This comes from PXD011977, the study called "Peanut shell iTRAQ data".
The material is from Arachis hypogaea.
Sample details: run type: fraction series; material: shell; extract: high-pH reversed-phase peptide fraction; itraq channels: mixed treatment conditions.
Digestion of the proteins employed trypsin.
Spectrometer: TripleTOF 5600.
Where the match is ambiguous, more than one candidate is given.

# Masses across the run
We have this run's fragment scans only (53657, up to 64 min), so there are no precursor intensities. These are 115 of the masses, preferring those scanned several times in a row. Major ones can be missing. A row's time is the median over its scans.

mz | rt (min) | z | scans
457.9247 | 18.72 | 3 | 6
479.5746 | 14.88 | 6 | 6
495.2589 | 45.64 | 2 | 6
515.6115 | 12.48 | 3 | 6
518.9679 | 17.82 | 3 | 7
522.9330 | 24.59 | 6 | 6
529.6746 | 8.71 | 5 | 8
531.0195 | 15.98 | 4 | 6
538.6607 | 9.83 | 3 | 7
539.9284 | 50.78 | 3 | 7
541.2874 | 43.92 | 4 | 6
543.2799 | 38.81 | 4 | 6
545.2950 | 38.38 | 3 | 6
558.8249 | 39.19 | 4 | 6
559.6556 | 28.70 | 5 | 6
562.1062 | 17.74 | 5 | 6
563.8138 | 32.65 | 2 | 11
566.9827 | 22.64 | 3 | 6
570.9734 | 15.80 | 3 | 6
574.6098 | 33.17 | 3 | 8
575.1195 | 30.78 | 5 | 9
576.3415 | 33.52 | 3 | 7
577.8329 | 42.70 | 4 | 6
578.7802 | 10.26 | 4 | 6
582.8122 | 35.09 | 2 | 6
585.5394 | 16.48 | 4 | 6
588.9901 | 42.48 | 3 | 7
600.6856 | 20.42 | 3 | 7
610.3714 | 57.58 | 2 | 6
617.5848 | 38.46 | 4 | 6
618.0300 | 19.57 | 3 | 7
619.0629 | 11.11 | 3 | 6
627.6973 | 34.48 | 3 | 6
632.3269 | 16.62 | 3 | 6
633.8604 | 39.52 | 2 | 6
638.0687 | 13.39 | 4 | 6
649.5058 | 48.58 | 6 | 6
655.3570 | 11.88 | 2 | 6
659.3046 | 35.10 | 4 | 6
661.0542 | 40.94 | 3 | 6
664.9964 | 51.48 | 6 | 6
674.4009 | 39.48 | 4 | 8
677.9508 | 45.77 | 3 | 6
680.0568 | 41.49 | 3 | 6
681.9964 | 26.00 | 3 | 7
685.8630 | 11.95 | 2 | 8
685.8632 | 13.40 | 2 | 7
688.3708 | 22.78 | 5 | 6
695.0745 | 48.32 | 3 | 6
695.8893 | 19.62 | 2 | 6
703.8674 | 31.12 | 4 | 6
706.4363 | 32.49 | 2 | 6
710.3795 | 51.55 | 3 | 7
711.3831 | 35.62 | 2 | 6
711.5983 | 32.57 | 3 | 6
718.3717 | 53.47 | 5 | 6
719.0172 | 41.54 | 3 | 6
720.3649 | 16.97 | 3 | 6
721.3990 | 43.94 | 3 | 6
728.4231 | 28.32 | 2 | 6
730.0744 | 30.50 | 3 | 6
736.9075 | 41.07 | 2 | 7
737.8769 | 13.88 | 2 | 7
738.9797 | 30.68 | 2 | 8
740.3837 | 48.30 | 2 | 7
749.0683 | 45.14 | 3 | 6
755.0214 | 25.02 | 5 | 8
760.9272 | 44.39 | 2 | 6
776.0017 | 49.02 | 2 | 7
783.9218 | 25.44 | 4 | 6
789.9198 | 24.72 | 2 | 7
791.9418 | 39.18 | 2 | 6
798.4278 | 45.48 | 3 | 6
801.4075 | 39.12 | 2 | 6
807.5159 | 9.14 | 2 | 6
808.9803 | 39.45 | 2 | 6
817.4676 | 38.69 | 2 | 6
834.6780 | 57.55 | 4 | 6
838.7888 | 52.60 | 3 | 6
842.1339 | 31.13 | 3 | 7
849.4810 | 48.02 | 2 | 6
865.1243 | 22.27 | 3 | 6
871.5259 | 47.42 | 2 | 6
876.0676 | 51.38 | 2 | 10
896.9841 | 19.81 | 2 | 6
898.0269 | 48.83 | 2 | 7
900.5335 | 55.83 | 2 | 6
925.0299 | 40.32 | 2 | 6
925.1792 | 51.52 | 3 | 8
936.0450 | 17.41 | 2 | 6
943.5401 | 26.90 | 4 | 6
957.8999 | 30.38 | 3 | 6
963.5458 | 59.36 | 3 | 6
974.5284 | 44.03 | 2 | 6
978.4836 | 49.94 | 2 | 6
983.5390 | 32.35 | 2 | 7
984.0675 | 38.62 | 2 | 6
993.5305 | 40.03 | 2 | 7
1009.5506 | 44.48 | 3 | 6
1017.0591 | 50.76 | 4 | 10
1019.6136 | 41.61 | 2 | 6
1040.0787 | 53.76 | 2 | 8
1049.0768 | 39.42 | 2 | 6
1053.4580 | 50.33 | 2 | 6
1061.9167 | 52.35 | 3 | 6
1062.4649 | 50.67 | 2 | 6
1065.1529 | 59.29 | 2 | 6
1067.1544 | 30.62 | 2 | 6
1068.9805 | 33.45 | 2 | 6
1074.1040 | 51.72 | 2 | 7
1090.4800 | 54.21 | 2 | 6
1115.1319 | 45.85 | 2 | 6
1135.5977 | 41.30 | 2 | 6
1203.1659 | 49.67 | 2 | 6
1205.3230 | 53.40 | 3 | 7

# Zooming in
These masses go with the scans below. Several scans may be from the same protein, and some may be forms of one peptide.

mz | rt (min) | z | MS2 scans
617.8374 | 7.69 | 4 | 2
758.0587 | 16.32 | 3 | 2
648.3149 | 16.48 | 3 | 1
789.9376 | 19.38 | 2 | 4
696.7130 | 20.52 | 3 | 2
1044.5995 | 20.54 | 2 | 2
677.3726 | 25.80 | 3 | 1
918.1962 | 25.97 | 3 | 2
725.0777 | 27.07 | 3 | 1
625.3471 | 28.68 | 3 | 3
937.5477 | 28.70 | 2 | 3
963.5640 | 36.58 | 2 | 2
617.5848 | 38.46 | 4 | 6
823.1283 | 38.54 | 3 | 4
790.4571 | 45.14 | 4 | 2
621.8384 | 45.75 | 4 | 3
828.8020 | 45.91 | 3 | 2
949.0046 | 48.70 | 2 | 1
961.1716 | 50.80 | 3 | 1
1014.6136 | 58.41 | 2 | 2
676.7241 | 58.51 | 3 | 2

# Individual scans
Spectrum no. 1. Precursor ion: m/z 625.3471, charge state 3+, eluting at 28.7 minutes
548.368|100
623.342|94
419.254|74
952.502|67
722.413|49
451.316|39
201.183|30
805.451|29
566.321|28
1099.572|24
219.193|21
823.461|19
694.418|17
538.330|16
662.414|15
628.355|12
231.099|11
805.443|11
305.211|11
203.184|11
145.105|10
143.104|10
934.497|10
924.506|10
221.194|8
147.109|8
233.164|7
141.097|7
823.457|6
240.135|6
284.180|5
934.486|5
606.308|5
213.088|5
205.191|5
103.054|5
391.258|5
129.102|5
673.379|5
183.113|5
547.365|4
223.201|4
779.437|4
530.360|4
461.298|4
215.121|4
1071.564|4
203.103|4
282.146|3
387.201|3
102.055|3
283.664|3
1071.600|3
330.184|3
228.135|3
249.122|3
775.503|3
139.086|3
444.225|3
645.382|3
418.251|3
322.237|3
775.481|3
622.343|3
Suggested sequence: (itraq8)-NFGVTEFINPK(itraq8) (0.99)
From: S-(hydroxymethyl)glutathione dehydrogenase (Ahy_B02g058895, A0A445AFM7)
Ions assigned: y2 548.368 | b3 623.342 | b1 419.254 | b6 952.502 | b4 722.413 | y1 451.316 | b5-H2O 805.451 | b2 566.321 | b7 1099.572 | b5 823.461 | a4 694.418 | a2 538.330 | y3 662.414 | int. TE 231.099 | cleaved tag 305.211 | b6-H2O 934.497 | a6 924.506 | b3-NH3 606.308 | int. TE-H2O 213.088 | a1 391.258 | y2-H2O 530.360 | int. TE-CO 203.103 | immonium E 102.055 | int. IN 228.135 | y4 775.503 | y3-NH3 645.382

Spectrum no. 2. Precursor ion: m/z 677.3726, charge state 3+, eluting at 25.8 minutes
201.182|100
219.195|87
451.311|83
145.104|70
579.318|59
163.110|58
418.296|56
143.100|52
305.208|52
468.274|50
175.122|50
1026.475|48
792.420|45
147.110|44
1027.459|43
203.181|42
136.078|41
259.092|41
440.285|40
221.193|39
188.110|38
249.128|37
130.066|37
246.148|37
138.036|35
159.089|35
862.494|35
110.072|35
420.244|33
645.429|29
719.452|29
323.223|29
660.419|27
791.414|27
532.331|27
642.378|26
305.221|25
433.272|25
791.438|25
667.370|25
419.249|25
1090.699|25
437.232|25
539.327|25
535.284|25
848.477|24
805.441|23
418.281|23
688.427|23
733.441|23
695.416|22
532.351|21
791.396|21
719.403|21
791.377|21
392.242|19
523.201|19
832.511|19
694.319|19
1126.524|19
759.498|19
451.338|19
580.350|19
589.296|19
Suggested sequence: none found

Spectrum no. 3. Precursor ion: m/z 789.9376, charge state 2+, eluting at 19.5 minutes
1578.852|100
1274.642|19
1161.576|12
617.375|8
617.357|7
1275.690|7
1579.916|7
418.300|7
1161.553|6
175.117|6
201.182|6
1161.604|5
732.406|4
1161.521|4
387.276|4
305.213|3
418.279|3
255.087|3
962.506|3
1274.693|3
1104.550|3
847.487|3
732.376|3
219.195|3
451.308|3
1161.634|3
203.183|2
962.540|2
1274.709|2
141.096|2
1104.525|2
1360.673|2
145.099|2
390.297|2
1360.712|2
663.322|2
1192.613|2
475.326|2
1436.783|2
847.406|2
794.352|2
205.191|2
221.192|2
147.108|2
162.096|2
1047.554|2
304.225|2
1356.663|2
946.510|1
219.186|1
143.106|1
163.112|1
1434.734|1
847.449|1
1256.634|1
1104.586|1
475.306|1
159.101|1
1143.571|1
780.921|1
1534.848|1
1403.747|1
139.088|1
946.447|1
Suggested sequence: (itraq8)-LGGTVDDTELVR (0.99)
From: T-complex protein 1 subunit delta (Ahy_B03g062418, A0A444ZUB2)
Ions assigned: precursor 1578.852 | y11 1161.576 | y5 617.357 | b1 418.300 | y1 175.117 | y3 387.276 | cleaved tag 305.213 | b7 962.506 | y10 1104.550 | b6 847.487 | y6 732.376 | a1 390.297 | b9 1192.613 | b2 475.326 | y7 847.406 | y11-H2O 1143.571 | precursor-H2O++ 780.921

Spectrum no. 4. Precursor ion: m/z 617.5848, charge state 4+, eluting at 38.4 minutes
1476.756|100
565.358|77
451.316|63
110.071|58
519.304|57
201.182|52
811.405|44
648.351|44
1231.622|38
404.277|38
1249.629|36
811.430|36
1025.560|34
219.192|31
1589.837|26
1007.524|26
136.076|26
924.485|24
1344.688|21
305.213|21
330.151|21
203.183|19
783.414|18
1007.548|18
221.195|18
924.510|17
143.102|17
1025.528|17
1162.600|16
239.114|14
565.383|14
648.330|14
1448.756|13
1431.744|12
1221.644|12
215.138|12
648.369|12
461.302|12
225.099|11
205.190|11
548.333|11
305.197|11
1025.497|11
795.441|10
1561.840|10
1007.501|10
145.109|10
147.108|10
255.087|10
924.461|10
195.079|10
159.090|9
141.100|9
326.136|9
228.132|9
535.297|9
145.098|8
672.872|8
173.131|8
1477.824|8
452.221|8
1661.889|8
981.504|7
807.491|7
Suggested sequence: (itraq8)-VDEYITHSLNLAEINK(itraq8) (0.99)
From: a variant or close relative of S-(hydroxymethyl)glutathione dehydrogenase (Ahy_B02g058895, A0A445AFM7)
Ions assigned: b10 1476.756 | y2 565.358 | y1 451.316 | immonium H 110.071 | b2 519.304 | b4 811.405 | b3 648.351 | b8-H2O 1231.622 | b1 404.277 | b8 1249.629 | b6 1025.560 | b11 1589.837 | b6-H2O 1007.524 | immonium Y 136.076 | b9-H2O 1344.688 | cleaved tag 305.213 | a4 783.414 | b5 924.510 | b7 1162.600 | int. TH 239.114 | a10 1448.756 | a8 1221.644 | int. IT 215.138 | int. HS 225.099 | y2-NH3 548.333 | b11++ 795.441 | a11 1561.840 | int. LN 228.132 | b9-H2O++ 672.872 | int. HSLN 452.221 | y4 807.491

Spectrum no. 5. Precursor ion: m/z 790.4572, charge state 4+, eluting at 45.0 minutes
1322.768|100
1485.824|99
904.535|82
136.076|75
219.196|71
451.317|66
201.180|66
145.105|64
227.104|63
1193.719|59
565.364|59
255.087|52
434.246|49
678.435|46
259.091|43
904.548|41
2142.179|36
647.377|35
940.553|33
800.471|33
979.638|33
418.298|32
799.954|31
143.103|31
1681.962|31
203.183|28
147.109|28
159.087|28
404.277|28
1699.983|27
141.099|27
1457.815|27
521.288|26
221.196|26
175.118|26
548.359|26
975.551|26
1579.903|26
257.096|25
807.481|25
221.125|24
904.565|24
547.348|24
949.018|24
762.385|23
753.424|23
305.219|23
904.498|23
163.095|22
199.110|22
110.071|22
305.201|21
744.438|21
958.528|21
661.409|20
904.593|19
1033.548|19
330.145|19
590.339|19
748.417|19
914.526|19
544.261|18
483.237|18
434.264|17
Suggested sequence: (itraq8)-EIK(itraq8)VDEYITQSLNLPEINK(itraq8) (0.99)
From: S-(hydroxymethyl)glutathione dehydrogenase (Ahy_B02g058895, A0A445AFM7)
Ions assigned: b6 1322.768 | b7 1485.824 | y5 904.535 | immonium Y 136.076 | y1 451.317 | b5 1193.719 | y2 565.364 | y3 678.435 | b13 2142.179 | b3 979.638 | b8++ 799.954 | b9-H2O 1681.962 | b9 1699.983 | precursor++ 1579.903 | y4 807.481 | b2 547.348 | b11-H2O++ 949.018 | y3-NH3 661.409 | b10++ 914.526 | b1 434.264

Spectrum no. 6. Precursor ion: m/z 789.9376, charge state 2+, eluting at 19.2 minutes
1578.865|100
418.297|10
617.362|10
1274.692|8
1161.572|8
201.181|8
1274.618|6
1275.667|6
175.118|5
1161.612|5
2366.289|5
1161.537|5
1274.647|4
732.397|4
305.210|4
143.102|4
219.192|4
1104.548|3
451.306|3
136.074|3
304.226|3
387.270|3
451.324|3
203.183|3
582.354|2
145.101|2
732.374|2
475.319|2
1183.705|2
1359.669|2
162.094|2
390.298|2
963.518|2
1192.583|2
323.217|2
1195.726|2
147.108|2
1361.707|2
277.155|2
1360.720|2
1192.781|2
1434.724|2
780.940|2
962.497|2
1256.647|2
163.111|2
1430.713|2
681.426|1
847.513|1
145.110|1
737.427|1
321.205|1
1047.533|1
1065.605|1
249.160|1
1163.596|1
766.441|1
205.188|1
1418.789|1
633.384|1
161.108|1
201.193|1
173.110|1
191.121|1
Same precursor as scan 3 and at about the same time. The peaks in common include scan 3's b1, b2, b7, y1, y3, y5, y10 and y11.
Suggested sequence: (itraq8)-LGGTVDDTELVR (0.99)
From: T-complex protein 1 subunit delta (Ahy_B03g062418, A0A444ZUB2)
Ions assigned: precursor 1578.865 | b1 418.297 | y5 617.362 | y11 1161.572 | y1 175.118 | y6 732.397 | cleaved tag 305.210 | y10 1104.548 | y3 387.270 | b2 475.319 | a1 390.298 | b9 1192.583 | precursor-H2O++ 780.940 | b7 962.497 | y9 1047.533 | b4 633.384

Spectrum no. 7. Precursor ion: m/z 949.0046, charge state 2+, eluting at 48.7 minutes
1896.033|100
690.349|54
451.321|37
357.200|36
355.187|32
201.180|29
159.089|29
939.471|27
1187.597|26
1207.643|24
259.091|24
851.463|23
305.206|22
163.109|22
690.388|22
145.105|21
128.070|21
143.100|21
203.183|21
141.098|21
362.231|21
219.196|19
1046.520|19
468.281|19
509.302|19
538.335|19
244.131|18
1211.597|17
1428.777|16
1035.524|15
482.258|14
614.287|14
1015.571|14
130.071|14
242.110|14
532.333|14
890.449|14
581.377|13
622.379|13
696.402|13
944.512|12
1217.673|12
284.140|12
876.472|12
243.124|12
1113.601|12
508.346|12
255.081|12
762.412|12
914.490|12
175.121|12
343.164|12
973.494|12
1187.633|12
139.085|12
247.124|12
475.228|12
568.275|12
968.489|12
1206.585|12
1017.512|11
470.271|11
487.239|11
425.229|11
Suggested sequence: (itraq8)-GFLNDLQDWELSR (0.99)
From: RNA polymerase II-associated protein (DS421_19g651050, A0A6B9V986)
Ions assigned: y5 690.349 | immonium W 159.089 | b8 1207.643 | b5 851.463 | b1 362.231 | y8 1046.520 | b2 509.302 | b3 622.379 | y1 175.121

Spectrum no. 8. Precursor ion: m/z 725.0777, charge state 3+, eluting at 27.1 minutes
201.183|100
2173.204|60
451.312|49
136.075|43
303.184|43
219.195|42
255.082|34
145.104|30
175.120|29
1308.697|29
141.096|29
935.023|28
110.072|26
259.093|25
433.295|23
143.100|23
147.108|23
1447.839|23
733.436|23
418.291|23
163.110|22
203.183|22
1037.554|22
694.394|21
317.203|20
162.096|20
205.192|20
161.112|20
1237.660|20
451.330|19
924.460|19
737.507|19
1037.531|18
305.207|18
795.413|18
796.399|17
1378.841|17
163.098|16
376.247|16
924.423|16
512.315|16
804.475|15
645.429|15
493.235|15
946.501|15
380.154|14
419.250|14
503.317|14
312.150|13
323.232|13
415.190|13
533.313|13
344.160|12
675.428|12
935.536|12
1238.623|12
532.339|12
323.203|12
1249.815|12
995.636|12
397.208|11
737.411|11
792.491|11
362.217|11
Suggested sequence: (itraq8)-K(itraq8)QASILESYLEQR (0.50) or (itraq8)-K(itraq8)QASIIESYLEQR (0.50)
From: NERD domain-containing protein (Ahy_A05g024892, A0A445D712)
Ions assigned, taking the likeliest candidate: immonium Y 136.075 | y1 175.120 | y11 1308.697 | b2++ 433.295 | b8++ 733.436 | y10 1237.660 | y7 924.460 | b1 737.507 | y8 1037.531 | y6 795.413 | b7 1378.841 | b4++ 512.315 | int. LESY 493.235 | b4-H2O++ 503.317 | y3-NH3 415.190 | b6 1249.815

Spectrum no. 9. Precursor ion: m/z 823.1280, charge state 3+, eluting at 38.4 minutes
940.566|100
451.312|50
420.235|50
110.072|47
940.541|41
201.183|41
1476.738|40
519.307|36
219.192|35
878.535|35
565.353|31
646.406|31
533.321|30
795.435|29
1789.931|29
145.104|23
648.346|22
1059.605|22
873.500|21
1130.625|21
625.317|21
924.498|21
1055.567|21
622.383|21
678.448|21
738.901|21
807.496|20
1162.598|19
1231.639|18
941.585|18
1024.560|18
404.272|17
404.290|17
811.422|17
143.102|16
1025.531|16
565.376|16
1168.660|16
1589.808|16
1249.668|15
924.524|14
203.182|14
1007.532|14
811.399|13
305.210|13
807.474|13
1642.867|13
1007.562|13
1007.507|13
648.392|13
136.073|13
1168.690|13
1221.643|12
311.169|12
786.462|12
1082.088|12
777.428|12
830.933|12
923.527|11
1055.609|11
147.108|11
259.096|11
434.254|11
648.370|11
The same neutral mass as scan 4, at another charge and at about the same time. Shared peaks include that scan's b4, b5, b7, b10, b11++, y1, y2 and y4.
Suggested sequence: (itraq8)-VDEYITHSLNLAEINK(itraq8) (0.99)
From: a variant or close relative of S-(hydroxymethyl)glutathione dehydrogenase (Ahy_B02g058895, A0A445AFM7)
Ions assigned: y1 451.312 | immonium H 110.072 | b10 1476.738 | b2 519.307 | y5 878.535 | y2 565.353 | b11++ 795.435 | b13 1789.931 | b3 648.346 | b8++ 625.317 | b5 924.498 | y3 678.448 | y4 807.496 | b7 1162.598 | b8-H2O 1231.639 | b4 811.422 | b6 1025.531 | b6-H2O 1007.532 | cleaved tag 305.210 | b12-H2O 1642.867 | immonium Y 136.073 | b12++ 830.933

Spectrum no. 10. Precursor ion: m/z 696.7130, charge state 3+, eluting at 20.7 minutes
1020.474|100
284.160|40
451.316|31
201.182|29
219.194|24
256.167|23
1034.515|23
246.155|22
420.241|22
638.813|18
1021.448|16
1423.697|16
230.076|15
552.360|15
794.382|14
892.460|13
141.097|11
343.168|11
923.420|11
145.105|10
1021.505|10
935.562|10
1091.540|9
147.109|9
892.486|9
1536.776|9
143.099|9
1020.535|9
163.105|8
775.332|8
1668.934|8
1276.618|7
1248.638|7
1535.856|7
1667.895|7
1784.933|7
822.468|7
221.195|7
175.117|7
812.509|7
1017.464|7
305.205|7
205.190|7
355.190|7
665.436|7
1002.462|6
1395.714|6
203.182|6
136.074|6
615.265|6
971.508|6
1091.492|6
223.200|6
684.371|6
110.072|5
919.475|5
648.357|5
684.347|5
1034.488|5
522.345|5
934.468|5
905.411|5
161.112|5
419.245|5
Suggested sequence: (itraq8)-DVERDDIEFITK(itraq8) (0.99)
From: T-complex protein 1 subunit delta (Ahy_B03g062418, A0A444ZUB2)
Ions assigned: y1 451.316 | b6 1034.515 | b1 420.241 | b8++ 638.813 | b9 1423.697 | y2 552.360 | b10 1536.776 | y11 1668.934 | b8 1276.618 | a8 1248.638 | y4 812.509 | b6-NH3 1017.464 | b5 919.475 | b3 648.357

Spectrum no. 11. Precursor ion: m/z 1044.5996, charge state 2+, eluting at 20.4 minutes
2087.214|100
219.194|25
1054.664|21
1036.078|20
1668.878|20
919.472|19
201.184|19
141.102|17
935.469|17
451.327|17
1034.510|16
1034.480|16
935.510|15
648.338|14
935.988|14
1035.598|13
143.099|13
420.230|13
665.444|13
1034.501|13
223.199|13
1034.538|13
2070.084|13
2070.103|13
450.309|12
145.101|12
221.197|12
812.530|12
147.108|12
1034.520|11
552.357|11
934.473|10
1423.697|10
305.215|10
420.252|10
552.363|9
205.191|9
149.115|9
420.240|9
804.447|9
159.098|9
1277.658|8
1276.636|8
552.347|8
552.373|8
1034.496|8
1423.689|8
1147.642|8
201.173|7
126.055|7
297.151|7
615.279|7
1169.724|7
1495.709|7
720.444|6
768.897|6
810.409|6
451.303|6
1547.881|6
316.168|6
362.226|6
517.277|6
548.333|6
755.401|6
Same neutral mass as scan 10, in a different charge state and at about the same time. The peaks in common include that scan's b1, b5, b6, b8, b9, y1 and y2.
Suggested sequence: (itraq8)-DVERDDIEFITK(itraq8) (0.99)
From: T-complex protein 1 subunit delta (Ahy_B03g062418, A0A444ZUB2)
Ions assigned: y6 1054.664 | precursor-NH3++ 1036.078 | y11 1668.878 | b5 919.472 | y1 451.327 | b3 648.338 | y3 665.444 | b6 1034.501 | y4 812.530 | b9 1423.697 | y2 552.363 | b1 420.240 | b4 804.447 | b8 1276.636 | b10++ 768.897 | b11-H2O++ 810.409

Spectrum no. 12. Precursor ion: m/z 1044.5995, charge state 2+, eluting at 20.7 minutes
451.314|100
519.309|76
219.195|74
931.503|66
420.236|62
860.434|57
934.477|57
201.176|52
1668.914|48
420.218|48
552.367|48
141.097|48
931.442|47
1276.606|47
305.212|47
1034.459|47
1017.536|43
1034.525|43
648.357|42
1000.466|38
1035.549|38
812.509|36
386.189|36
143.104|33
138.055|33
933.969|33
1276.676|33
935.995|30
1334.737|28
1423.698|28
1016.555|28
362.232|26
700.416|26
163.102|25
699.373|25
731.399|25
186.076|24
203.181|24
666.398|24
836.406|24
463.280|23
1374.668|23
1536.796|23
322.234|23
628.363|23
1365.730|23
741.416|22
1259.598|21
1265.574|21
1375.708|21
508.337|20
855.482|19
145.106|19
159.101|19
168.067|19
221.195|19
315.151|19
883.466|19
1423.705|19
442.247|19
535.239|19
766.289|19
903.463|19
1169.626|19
The same precursor as scan 11 and at about the same time. The peaks in common include that scan's b1, b6, b9, y2 and y11.
Suggested sequence: (itraq8)-DVERDDIEFITK(itraq8) (0.99)
From: T-complex protein 1 subunit delta (Ahy_B03g062418, A0A444ZUB2)
Ions assigned: y1 451.314 | b2 519.309 | b1 420.236 | y11 1668.914 | y2 552.367 | cleaved tag 305.212 | b6 1034.525 | b3 648.357 | y4 812.509 | b9 1423.698 | b10 1536.796 | b8-NH3 1259.598

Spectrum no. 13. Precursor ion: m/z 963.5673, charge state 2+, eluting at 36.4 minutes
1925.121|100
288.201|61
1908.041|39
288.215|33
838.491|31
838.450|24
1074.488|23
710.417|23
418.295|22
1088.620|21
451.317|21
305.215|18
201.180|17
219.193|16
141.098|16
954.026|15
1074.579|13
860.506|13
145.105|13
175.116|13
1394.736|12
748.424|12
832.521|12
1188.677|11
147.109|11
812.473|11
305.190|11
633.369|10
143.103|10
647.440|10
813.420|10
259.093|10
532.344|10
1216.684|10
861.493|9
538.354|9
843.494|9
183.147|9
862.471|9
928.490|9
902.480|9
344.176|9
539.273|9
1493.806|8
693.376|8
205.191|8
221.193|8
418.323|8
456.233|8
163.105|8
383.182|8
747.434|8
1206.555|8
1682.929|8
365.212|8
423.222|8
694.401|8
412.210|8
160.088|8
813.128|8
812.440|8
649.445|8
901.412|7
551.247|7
Suggested sequence: (itraq8)-LNTNLIDGAPPLDIR (0.99)
From: Uncharacterized protein (Ahy_B10g100315, A0A444WWA2)
Ions assigned: y2 288.201 | y8 838.491 | y6 710.417 | b1 418.295 | b7 1088.620 | b5 860.506 | y1 175.116 | y13 1394.736 | a5 832.521 | a9 1188.677 | b2 532.344 | b9 1216.684 | b5-NH3 843.494 | b4 747.434 | int. PPLD 423.222

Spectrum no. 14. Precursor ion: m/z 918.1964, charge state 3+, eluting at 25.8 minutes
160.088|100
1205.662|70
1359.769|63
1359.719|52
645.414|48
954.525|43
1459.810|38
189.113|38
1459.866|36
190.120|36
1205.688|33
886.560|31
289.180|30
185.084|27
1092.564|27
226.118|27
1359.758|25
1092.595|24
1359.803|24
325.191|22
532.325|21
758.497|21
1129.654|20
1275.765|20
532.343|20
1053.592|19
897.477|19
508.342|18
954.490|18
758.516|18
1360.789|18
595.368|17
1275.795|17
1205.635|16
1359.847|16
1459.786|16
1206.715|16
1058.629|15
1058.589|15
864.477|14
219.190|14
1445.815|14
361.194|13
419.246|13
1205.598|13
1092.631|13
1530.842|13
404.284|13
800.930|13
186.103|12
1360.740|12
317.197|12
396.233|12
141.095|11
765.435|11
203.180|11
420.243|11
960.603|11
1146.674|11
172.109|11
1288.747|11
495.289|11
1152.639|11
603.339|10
Suggested sequence: (itraq8)-VGSQSTIDLPQVAVVGSQSSGK(itraq8) (0.90)
From: Dynamin-related protein 3A (Ahy_B10g101201, A0A444WZ08)
Ions assigned: b9 1205.662 | y7 954.525 | y10-H2O 1205.688 | y3-H2O++ 289.180 | b8 1092.595 | int. PQV 325.191 | y8 1053.592 | y6 897.477 | y2 508.342 | y3 595.368 | b6 864.477 | y13-NH3 1530.842 | b1 404.284 | y13-H2O++ 765.435 | y9 1152.639 | y10-H2O++ 603.339

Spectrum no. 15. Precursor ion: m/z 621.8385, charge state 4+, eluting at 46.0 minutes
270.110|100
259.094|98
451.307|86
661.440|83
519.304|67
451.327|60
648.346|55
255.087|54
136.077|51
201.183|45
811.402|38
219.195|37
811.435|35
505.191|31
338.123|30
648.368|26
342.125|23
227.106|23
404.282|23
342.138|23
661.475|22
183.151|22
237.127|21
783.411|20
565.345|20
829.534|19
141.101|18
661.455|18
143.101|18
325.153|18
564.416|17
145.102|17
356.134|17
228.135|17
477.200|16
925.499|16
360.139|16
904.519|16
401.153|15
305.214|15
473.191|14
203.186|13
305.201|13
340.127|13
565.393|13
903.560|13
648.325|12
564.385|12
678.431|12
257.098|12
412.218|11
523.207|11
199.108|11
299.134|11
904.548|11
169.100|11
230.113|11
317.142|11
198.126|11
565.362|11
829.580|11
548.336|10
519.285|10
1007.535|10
Relative to scan 5, the neutral mass is about 674.47 Da lighter. The peaks in common include scan 5's y1, y2 and y5.
Suggested sequence: (itraq8)-VDEYITQSLNLPEINK(itraq8) (0.90)
From: S-(hydroxymethyl)glutathione dehydrogenase (Ahy_B02g058895, A0A445AFM7)
Ions assigned: b2 519.304 | y1 451.327 | b3 648.346 | immonium Y 136.077 | b4 811.402 | b1 404.282 | cleaved tag 305.214 | y5 904.548 | y2 565.362 | y2-NH3 548.336 | b6-H2O 1007.535

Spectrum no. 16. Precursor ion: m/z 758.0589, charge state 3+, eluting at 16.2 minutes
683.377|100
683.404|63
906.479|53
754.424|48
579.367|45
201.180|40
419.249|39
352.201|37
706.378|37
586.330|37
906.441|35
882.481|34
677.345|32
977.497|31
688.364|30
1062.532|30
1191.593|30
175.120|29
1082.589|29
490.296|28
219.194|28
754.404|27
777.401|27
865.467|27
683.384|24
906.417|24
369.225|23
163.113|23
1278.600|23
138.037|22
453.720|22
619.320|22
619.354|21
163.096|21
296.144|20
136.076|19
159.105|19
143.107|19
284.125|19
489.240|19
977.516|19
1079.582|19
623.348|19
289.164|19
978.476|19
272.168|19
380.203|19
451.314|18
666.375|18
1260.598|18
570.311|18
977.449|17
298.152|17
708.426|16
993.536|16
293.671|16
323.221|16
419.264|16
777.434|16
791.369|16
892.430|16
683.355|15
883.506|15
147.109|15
Suggested sequence: (itraq8)-NEENTTSISGNIEPLPPR (0.99)
From: TPX2 C-terminal domain-containing protein (Ahy_B06g085579, A0A444YV50)
Ions assigned: y5 579.367 | b1 419.249 | y3-NH3 352.201 | b3 677.345 | y1 175.120 | y3 369.225 | y10 1079.582 | y2 272.168 | b4 791.369 | b5 892.430

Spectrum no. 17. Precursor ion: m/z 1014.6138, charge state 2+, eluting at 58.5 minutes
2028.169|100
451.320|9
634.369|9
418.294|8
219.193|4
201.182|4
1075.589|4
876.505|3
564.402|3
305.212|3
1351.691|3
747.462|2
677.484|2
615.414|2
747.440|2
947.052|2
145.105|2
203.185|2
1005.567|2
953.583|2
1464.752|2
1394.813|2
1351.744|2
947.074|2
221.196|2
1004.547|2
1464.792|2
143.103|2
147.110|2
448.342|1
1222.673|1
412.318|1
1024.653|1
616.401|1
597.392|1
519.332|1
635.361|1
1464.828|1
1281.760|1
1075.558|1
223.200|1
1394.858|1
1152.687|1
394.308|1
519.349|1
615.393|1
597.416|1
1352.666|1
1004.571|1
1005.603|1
Suggested sequence: (itraq8)-LTDIEQAFELLK(itraq8) (0.99)
From: Enoyl reductase (ER) domain-containing protein (Ahy_B03g067565, A0A445A786)
Ions assigned: precursor 2028.169 | y1 451.320 | b3 634.369 | b1 418.294 | b7 1075.589 | b5 876.505 | y2 564.402 | cleaved tag 305.212 | b9 1351.691 | b4 747.462 | y3 677.484 | y5 953.583 | y9 1394.813 | b6 1004.547 | b10 1464.792 | b8 1222.673 | y6 1024.653 | y8 1281.760 | y7 1152.687 | b2 519.349 | precursor-H2O++ 1005.603

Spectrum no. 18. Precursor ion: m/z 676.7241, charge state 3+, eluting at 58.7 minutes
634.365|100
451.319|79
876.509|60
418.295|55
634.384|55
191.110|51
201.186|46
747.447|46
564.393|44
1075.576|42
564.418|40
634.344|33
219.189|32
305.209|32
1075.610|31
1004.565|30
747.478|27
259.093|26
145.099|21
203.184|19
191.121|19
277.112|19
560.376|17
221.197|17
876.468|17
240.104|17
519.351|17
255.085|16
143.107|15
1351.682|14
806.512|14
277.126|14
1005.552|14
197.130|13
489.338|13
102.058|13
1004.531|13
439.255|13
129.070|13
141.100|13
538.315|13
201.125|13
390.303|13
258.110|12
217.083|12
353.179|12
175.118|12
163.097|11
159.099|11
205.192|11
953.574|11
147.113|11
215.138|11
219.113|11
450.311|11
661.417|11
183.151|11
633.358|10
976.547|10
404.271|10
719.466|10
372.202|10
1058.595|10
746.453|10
Same neutral mass as scan 17, at another charge and at about the same time. The peaks in common include scan 17's b3, b4, b5, b6, b7, b9, y1 and y2.
Suggested sequence: (itraq8)-LTDIEQAFELLK(itraq8) (0.99)
From: Enoyl reductase (ER) domain-containing protein (Ahy_B03g067565, A0A445A786)
Ions assigned: b3 634.365 | y1 451.319 | b5 876.509 | b1 418.295 | b4 747.447 | y2 564.393 | b7 1075.610 | b6 1004.565 | b2 519.351 | b9 1351.682 | a1 390.303

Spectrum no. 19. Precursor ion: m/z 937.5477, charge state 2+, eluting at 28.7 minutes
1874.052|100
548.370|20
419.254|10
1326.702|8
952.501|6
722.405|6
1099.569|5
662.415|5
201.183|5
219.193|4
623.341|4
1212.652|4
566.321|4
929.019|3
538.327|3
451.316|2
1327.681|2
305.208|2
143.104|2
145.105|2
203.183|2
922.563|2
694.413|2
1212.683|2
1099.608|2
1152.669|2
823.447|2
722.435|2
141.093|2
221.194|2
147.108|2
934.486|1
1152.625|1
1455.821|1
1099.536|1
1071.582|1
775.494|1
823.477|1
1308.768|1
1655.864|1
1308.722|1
The same neutral mass as scan 1, in a different charge state and at about the same time. Recurring here: scan 1's b3, b4, b6, b7, y1, y2, y3 and y4.
Suggested sequence: (itraq8)-NFGVTEFINPK(itraq8) (0.99)
From: S-(hydroxymethyl)glutathione dehydrogenase (Ahy_B02g058895, A0A445AFM7)
Ions assigned: precursor 1874.052 | y2 548.370 | b1 419.254 | b9 1326.702 | b6 952.501 | b4 722.405 | b7 1099.569 | y3 662.415 | b3 623.341 | b8 1212.652 | b2 566.321 | precursor-NH3++ 929.019 | a2 538.327 | y1 451.316 | y5 922.563 | a4 694.413 | b6-H2O 934.486 | y10 1455.821 | y4 775.494

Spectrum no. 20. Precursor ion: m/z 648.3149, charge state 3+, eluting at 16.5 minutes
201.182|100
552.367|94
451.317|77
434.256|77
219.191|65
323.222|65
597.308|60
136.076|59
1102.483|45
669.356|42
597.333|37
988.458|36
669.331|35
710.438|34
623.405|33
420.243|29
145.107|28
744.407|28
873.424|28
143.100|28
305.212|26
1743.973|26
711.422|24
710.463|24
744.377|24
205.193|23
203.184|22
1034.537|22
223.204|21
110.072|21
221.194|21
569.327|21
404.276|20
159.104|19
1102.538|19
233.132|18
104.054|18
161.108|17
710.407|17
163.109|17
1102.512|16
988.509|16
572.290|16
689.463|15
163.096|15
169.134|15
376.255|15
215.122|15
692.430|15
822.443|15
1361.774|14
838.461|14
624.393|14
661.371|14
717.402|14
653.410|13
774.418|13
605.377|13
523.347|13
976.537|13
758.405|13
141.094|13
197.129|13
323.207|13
Suggested sequence: (itraq8)-EYFEDNMSATK(itraq8) (0.99)
From: Protein SLOW GREEN 1 (Ahy_A06g026085, A0A445CJE1)
Ions assigned: y2 552.367 | y1 451.317 | b1 434.256 | b2 597.308 | immonium Y 136.076 | b5 988.458 | y4 710.438 | y3 623.405 | b4 873.424 | cleaved tag 305.212 | b3 744.377 | a2 569.327 | immonium M 104.054 | b6 1102.512 | y4-H2O 692.430

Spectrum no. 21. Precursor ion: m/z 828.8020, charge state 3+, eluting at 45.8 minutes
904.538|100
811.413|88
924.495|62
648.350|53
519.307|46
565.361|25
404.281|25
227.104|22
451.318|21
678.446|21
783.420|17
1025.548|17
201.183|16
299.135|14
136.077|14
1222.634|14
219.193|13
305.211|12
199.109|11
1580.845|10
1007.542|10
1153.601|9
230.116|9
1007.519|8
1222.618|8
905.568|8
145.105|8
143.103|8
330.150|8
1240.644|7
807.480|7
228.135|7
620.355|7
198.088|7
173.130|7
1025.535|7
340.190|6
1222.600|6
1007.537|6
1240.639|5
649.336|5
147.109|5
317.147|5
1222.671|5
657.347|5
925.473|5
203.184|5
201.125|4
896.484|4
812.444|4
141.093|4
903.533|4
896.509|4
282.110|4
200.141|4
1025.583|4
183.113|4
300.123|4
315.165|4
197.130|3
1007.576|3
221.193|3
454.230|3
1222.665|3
Same neutral mass as scan 15, in a different charge state and at about the same time. The peaks in common include that scan's b1, b2, b3, b4, y1, y2 and y5.
Suggested sequence: (itraq8)-VDEYITQSLNLPEINK(itraq8) (0.99)
From: S-(hydroxymethyl)glutathione dehydrogenase (Ahy_B02g058895, A0A445AFM7)
Ions assigned: y5 904.538 | b4 811.413 | b5 924.495 | b3 648.350 | b2 519.307 | y2 565.361 | b1 404.281 | int. PE 227.104 | y1 451.318 | y3 678.446 | a4 783.420 | b6 1025.548 | int. TQS-H2O 299.135 | immonium Y 136.077 | cleaved tag 305.211 | int. PE-CO 199.109 | b11 1580.845 | b7 1153.601 | int. TQ 230.116 | b8-H2O 1222.618 | y4 807.480 | int. LN 228.135 | a3 620.355 | int. SL-CO 173.130 | b6-H2O 1007.537 | b8 1240.639 | int. TQS 317.147 | int. SL 201.125 | int. LN-CO 200.141 | int. SL-H2O 183.113 | int. SLN 315.165 | int. NLPE 454.230

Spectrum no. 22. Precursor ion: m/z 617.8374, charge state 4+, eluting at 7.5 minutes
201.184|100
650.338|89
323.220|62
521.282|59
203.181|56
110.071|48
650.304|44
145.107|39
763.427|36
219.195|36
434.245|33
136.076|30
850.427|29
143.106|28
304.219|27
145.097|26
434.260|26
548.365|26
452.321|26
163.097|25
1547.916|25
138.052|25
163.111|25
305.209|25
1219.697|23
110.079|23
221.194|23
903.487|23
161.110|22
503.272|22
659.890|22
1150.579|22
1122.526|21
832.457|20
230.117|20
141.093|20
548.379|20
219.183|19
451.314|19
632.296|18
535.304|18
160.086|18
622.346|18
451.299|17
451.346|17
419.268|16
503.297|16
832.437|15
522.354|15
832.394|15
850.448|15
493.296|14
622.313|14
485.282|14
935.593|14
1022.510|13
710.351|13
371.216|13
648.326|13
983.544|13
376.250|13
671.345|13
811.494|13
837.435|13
Suggested sequence: no reliable match

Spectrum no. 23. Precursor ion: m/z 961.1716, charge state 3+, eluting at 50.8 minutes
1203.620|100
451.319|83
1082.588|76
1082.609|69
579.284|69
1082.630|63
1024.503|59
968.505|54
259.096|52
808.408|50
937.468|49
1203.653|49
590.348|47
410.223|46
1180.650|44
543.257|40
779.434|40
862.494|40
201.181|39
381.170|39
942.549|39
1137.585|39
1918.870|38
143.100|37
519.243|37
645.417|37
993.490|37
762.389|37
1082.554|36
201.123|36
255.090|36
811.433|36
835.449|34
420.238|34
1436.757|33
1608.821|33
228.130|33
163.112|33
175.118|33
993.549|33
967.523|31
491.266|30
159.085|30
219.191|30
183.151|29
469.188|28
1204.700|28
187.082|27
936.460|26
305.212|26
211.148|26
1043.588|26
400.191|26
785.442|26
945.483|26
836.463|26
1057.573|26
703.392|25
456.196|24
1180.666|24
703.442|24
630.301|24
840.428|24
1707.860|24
Suggested sequence: (itraq8)-DAVILGSTNSDDWPIVDSLPSYGR (0.90)
From: a variant or close relative of Pectate lyase superfamily protein domain-containing protein (Ahy_B06g080799, A0A444YJ72)
Ions assigned: y5 579.284 | y11 1203.653 | b3 590.348 | b7-H2O 942.549 | y9 993.490 | y7-NH3 762.389 | b1 420.238 | y1 175.118 | cleaved tag 305.212 | b8-H2O 1043.588 | b4 703.442

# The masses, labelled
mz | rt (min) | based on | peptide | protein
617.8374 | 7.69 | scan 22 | unknown | -
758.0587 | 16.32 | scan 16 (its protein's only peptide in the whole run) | (itraq8)-NEENTTSISGNIEPLPPR | TPX2 C-terminal domain-containing protein (A0A444YV50) (rests on one peptide)
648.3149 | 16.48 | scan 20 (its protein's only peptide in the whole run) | (itraq8)-EYFEDNMSATK(itraq8) | Protein SLOW GREEN 1 (A0A445CJE1) (rests on one peptide)
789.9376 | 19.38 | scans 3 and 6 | (itraq8)-LGGTVDDTELVR | T-complex protein 1 subunit delta (A0A444ZUB2)
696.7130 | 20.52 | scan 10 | (itraq8)-DVERDDIEFITK(itraq8) | T-complex protein 1 subunit delta (A0A444ZUB2)
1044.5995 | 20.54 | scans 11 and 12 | (itraq8)-DVERDDIEFITK(itraq8) | T-complex protein 1 subunit delta (A0A444ZUB2)
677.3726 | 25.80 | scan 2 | unknown | -
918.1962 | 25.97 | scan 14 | (itraq8)-VGSQSTIDLPQVAVVGSQSSGK(itraq8) | Dynamin-related protein 3A (A0A444WZ08)
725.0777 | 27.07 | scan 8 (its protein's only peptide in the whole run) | (itraq8)-K(itraq8)QASILESYLEQR (I or L uncertain) | NERD domain-containing protein (A0A445D712) (rests on one peptide)
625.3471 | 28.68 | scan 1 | (itraq8)-NFGVTEFINPK(itraq8) | S-(hydroxymethyl)glutathione dehydrogenase (A0A445AFM7)
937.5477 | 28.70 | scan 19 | (itraq8)-NFGVTEFINPK(itraq8) | S-(hydroxymethyl)glutathione dehydrogenase (A0A445AFM7)
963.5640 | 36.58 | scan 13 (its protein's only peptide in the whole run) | (itraq8)-LNTNLIDGAPPLDIR | Uncharacterized protein (A0A444WWA2) (rests on one peptide)
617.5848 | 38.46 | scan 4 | (itraq8)-VDEYITHSLNLAEINK(itraq8) | a variant or close relative of S-(hydroxymethyl)glutathione dehydrogenase (A0A445AFM7)
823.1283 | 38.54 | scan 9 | (itraq8)-VDEYITHSLNLAEINK(itraq8) | a variant or close relative of S-(hydroxymethyl)glutathione dehydrogenase (A0A445AFM7)
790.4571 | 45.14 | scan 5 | (itraq8)-EIK(itraq8)VDEYITQSLNLPEINK(itraq8) | S-(hydroxymethyl)glutathione dehydrogenase (A0A445AFM7)
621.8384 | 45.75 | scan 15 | (itraq8)-VDEYITQSLNLPEINK(itraq8) | S-(hydroxymethyl)glutathione dehydrogenase (A0A445AFM7)
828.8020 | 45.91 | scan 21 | (itraq8)-VDEYITQSLNLPEINK(itraq8) | S-(hydroxymethyl)glutathione dehydrogenase (A0A445AFM7)
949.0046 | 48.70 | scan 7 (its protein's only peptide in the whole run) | (itraq8)-GFLNDLQDWELSR | RNA polymerase II-associated protein (A0A6B9V986) (rests on one peptide)
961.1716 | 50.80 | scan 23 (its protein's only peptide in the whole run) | (itraq8)-DAVILGSTNSDDWPIVDSLPSYGR | a variant or close relative of Pectate lyase superfamily protein domain-containing protein (A0A444YJ72) (rests on one peptide)
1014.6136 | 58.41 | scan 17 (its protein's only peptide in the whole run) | (itraq8)-LTDIEQAFELLK(itraq8) | Enoyl reductase (ER) domain-containing protein (A0A445A786) (rests on one peptide)
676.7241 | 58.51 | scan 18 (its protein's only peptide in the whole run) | (itraq8)-LTDIEQAFELLK(itraq8) | Enoyl reductase (ER) domain-containing protein (A0A445A786) (rests on one peptide)

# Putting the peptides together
- Scans 1, 4, 5, 9, 15, 19 and 21: 4 peptides of S-(hydroxymethyl)glutathione dehydrogenase (Ahy_B02g058895, A0A445AFM7) or of its close relatives.
- Scans 3, 6, 10, 11 and 12: 2 peptides of T-complex protein 1 subunit delta (Ahy_B03g062418, A0A444ZUB2). These scans cover residues 208-219 and 323-334 of its 534 residues.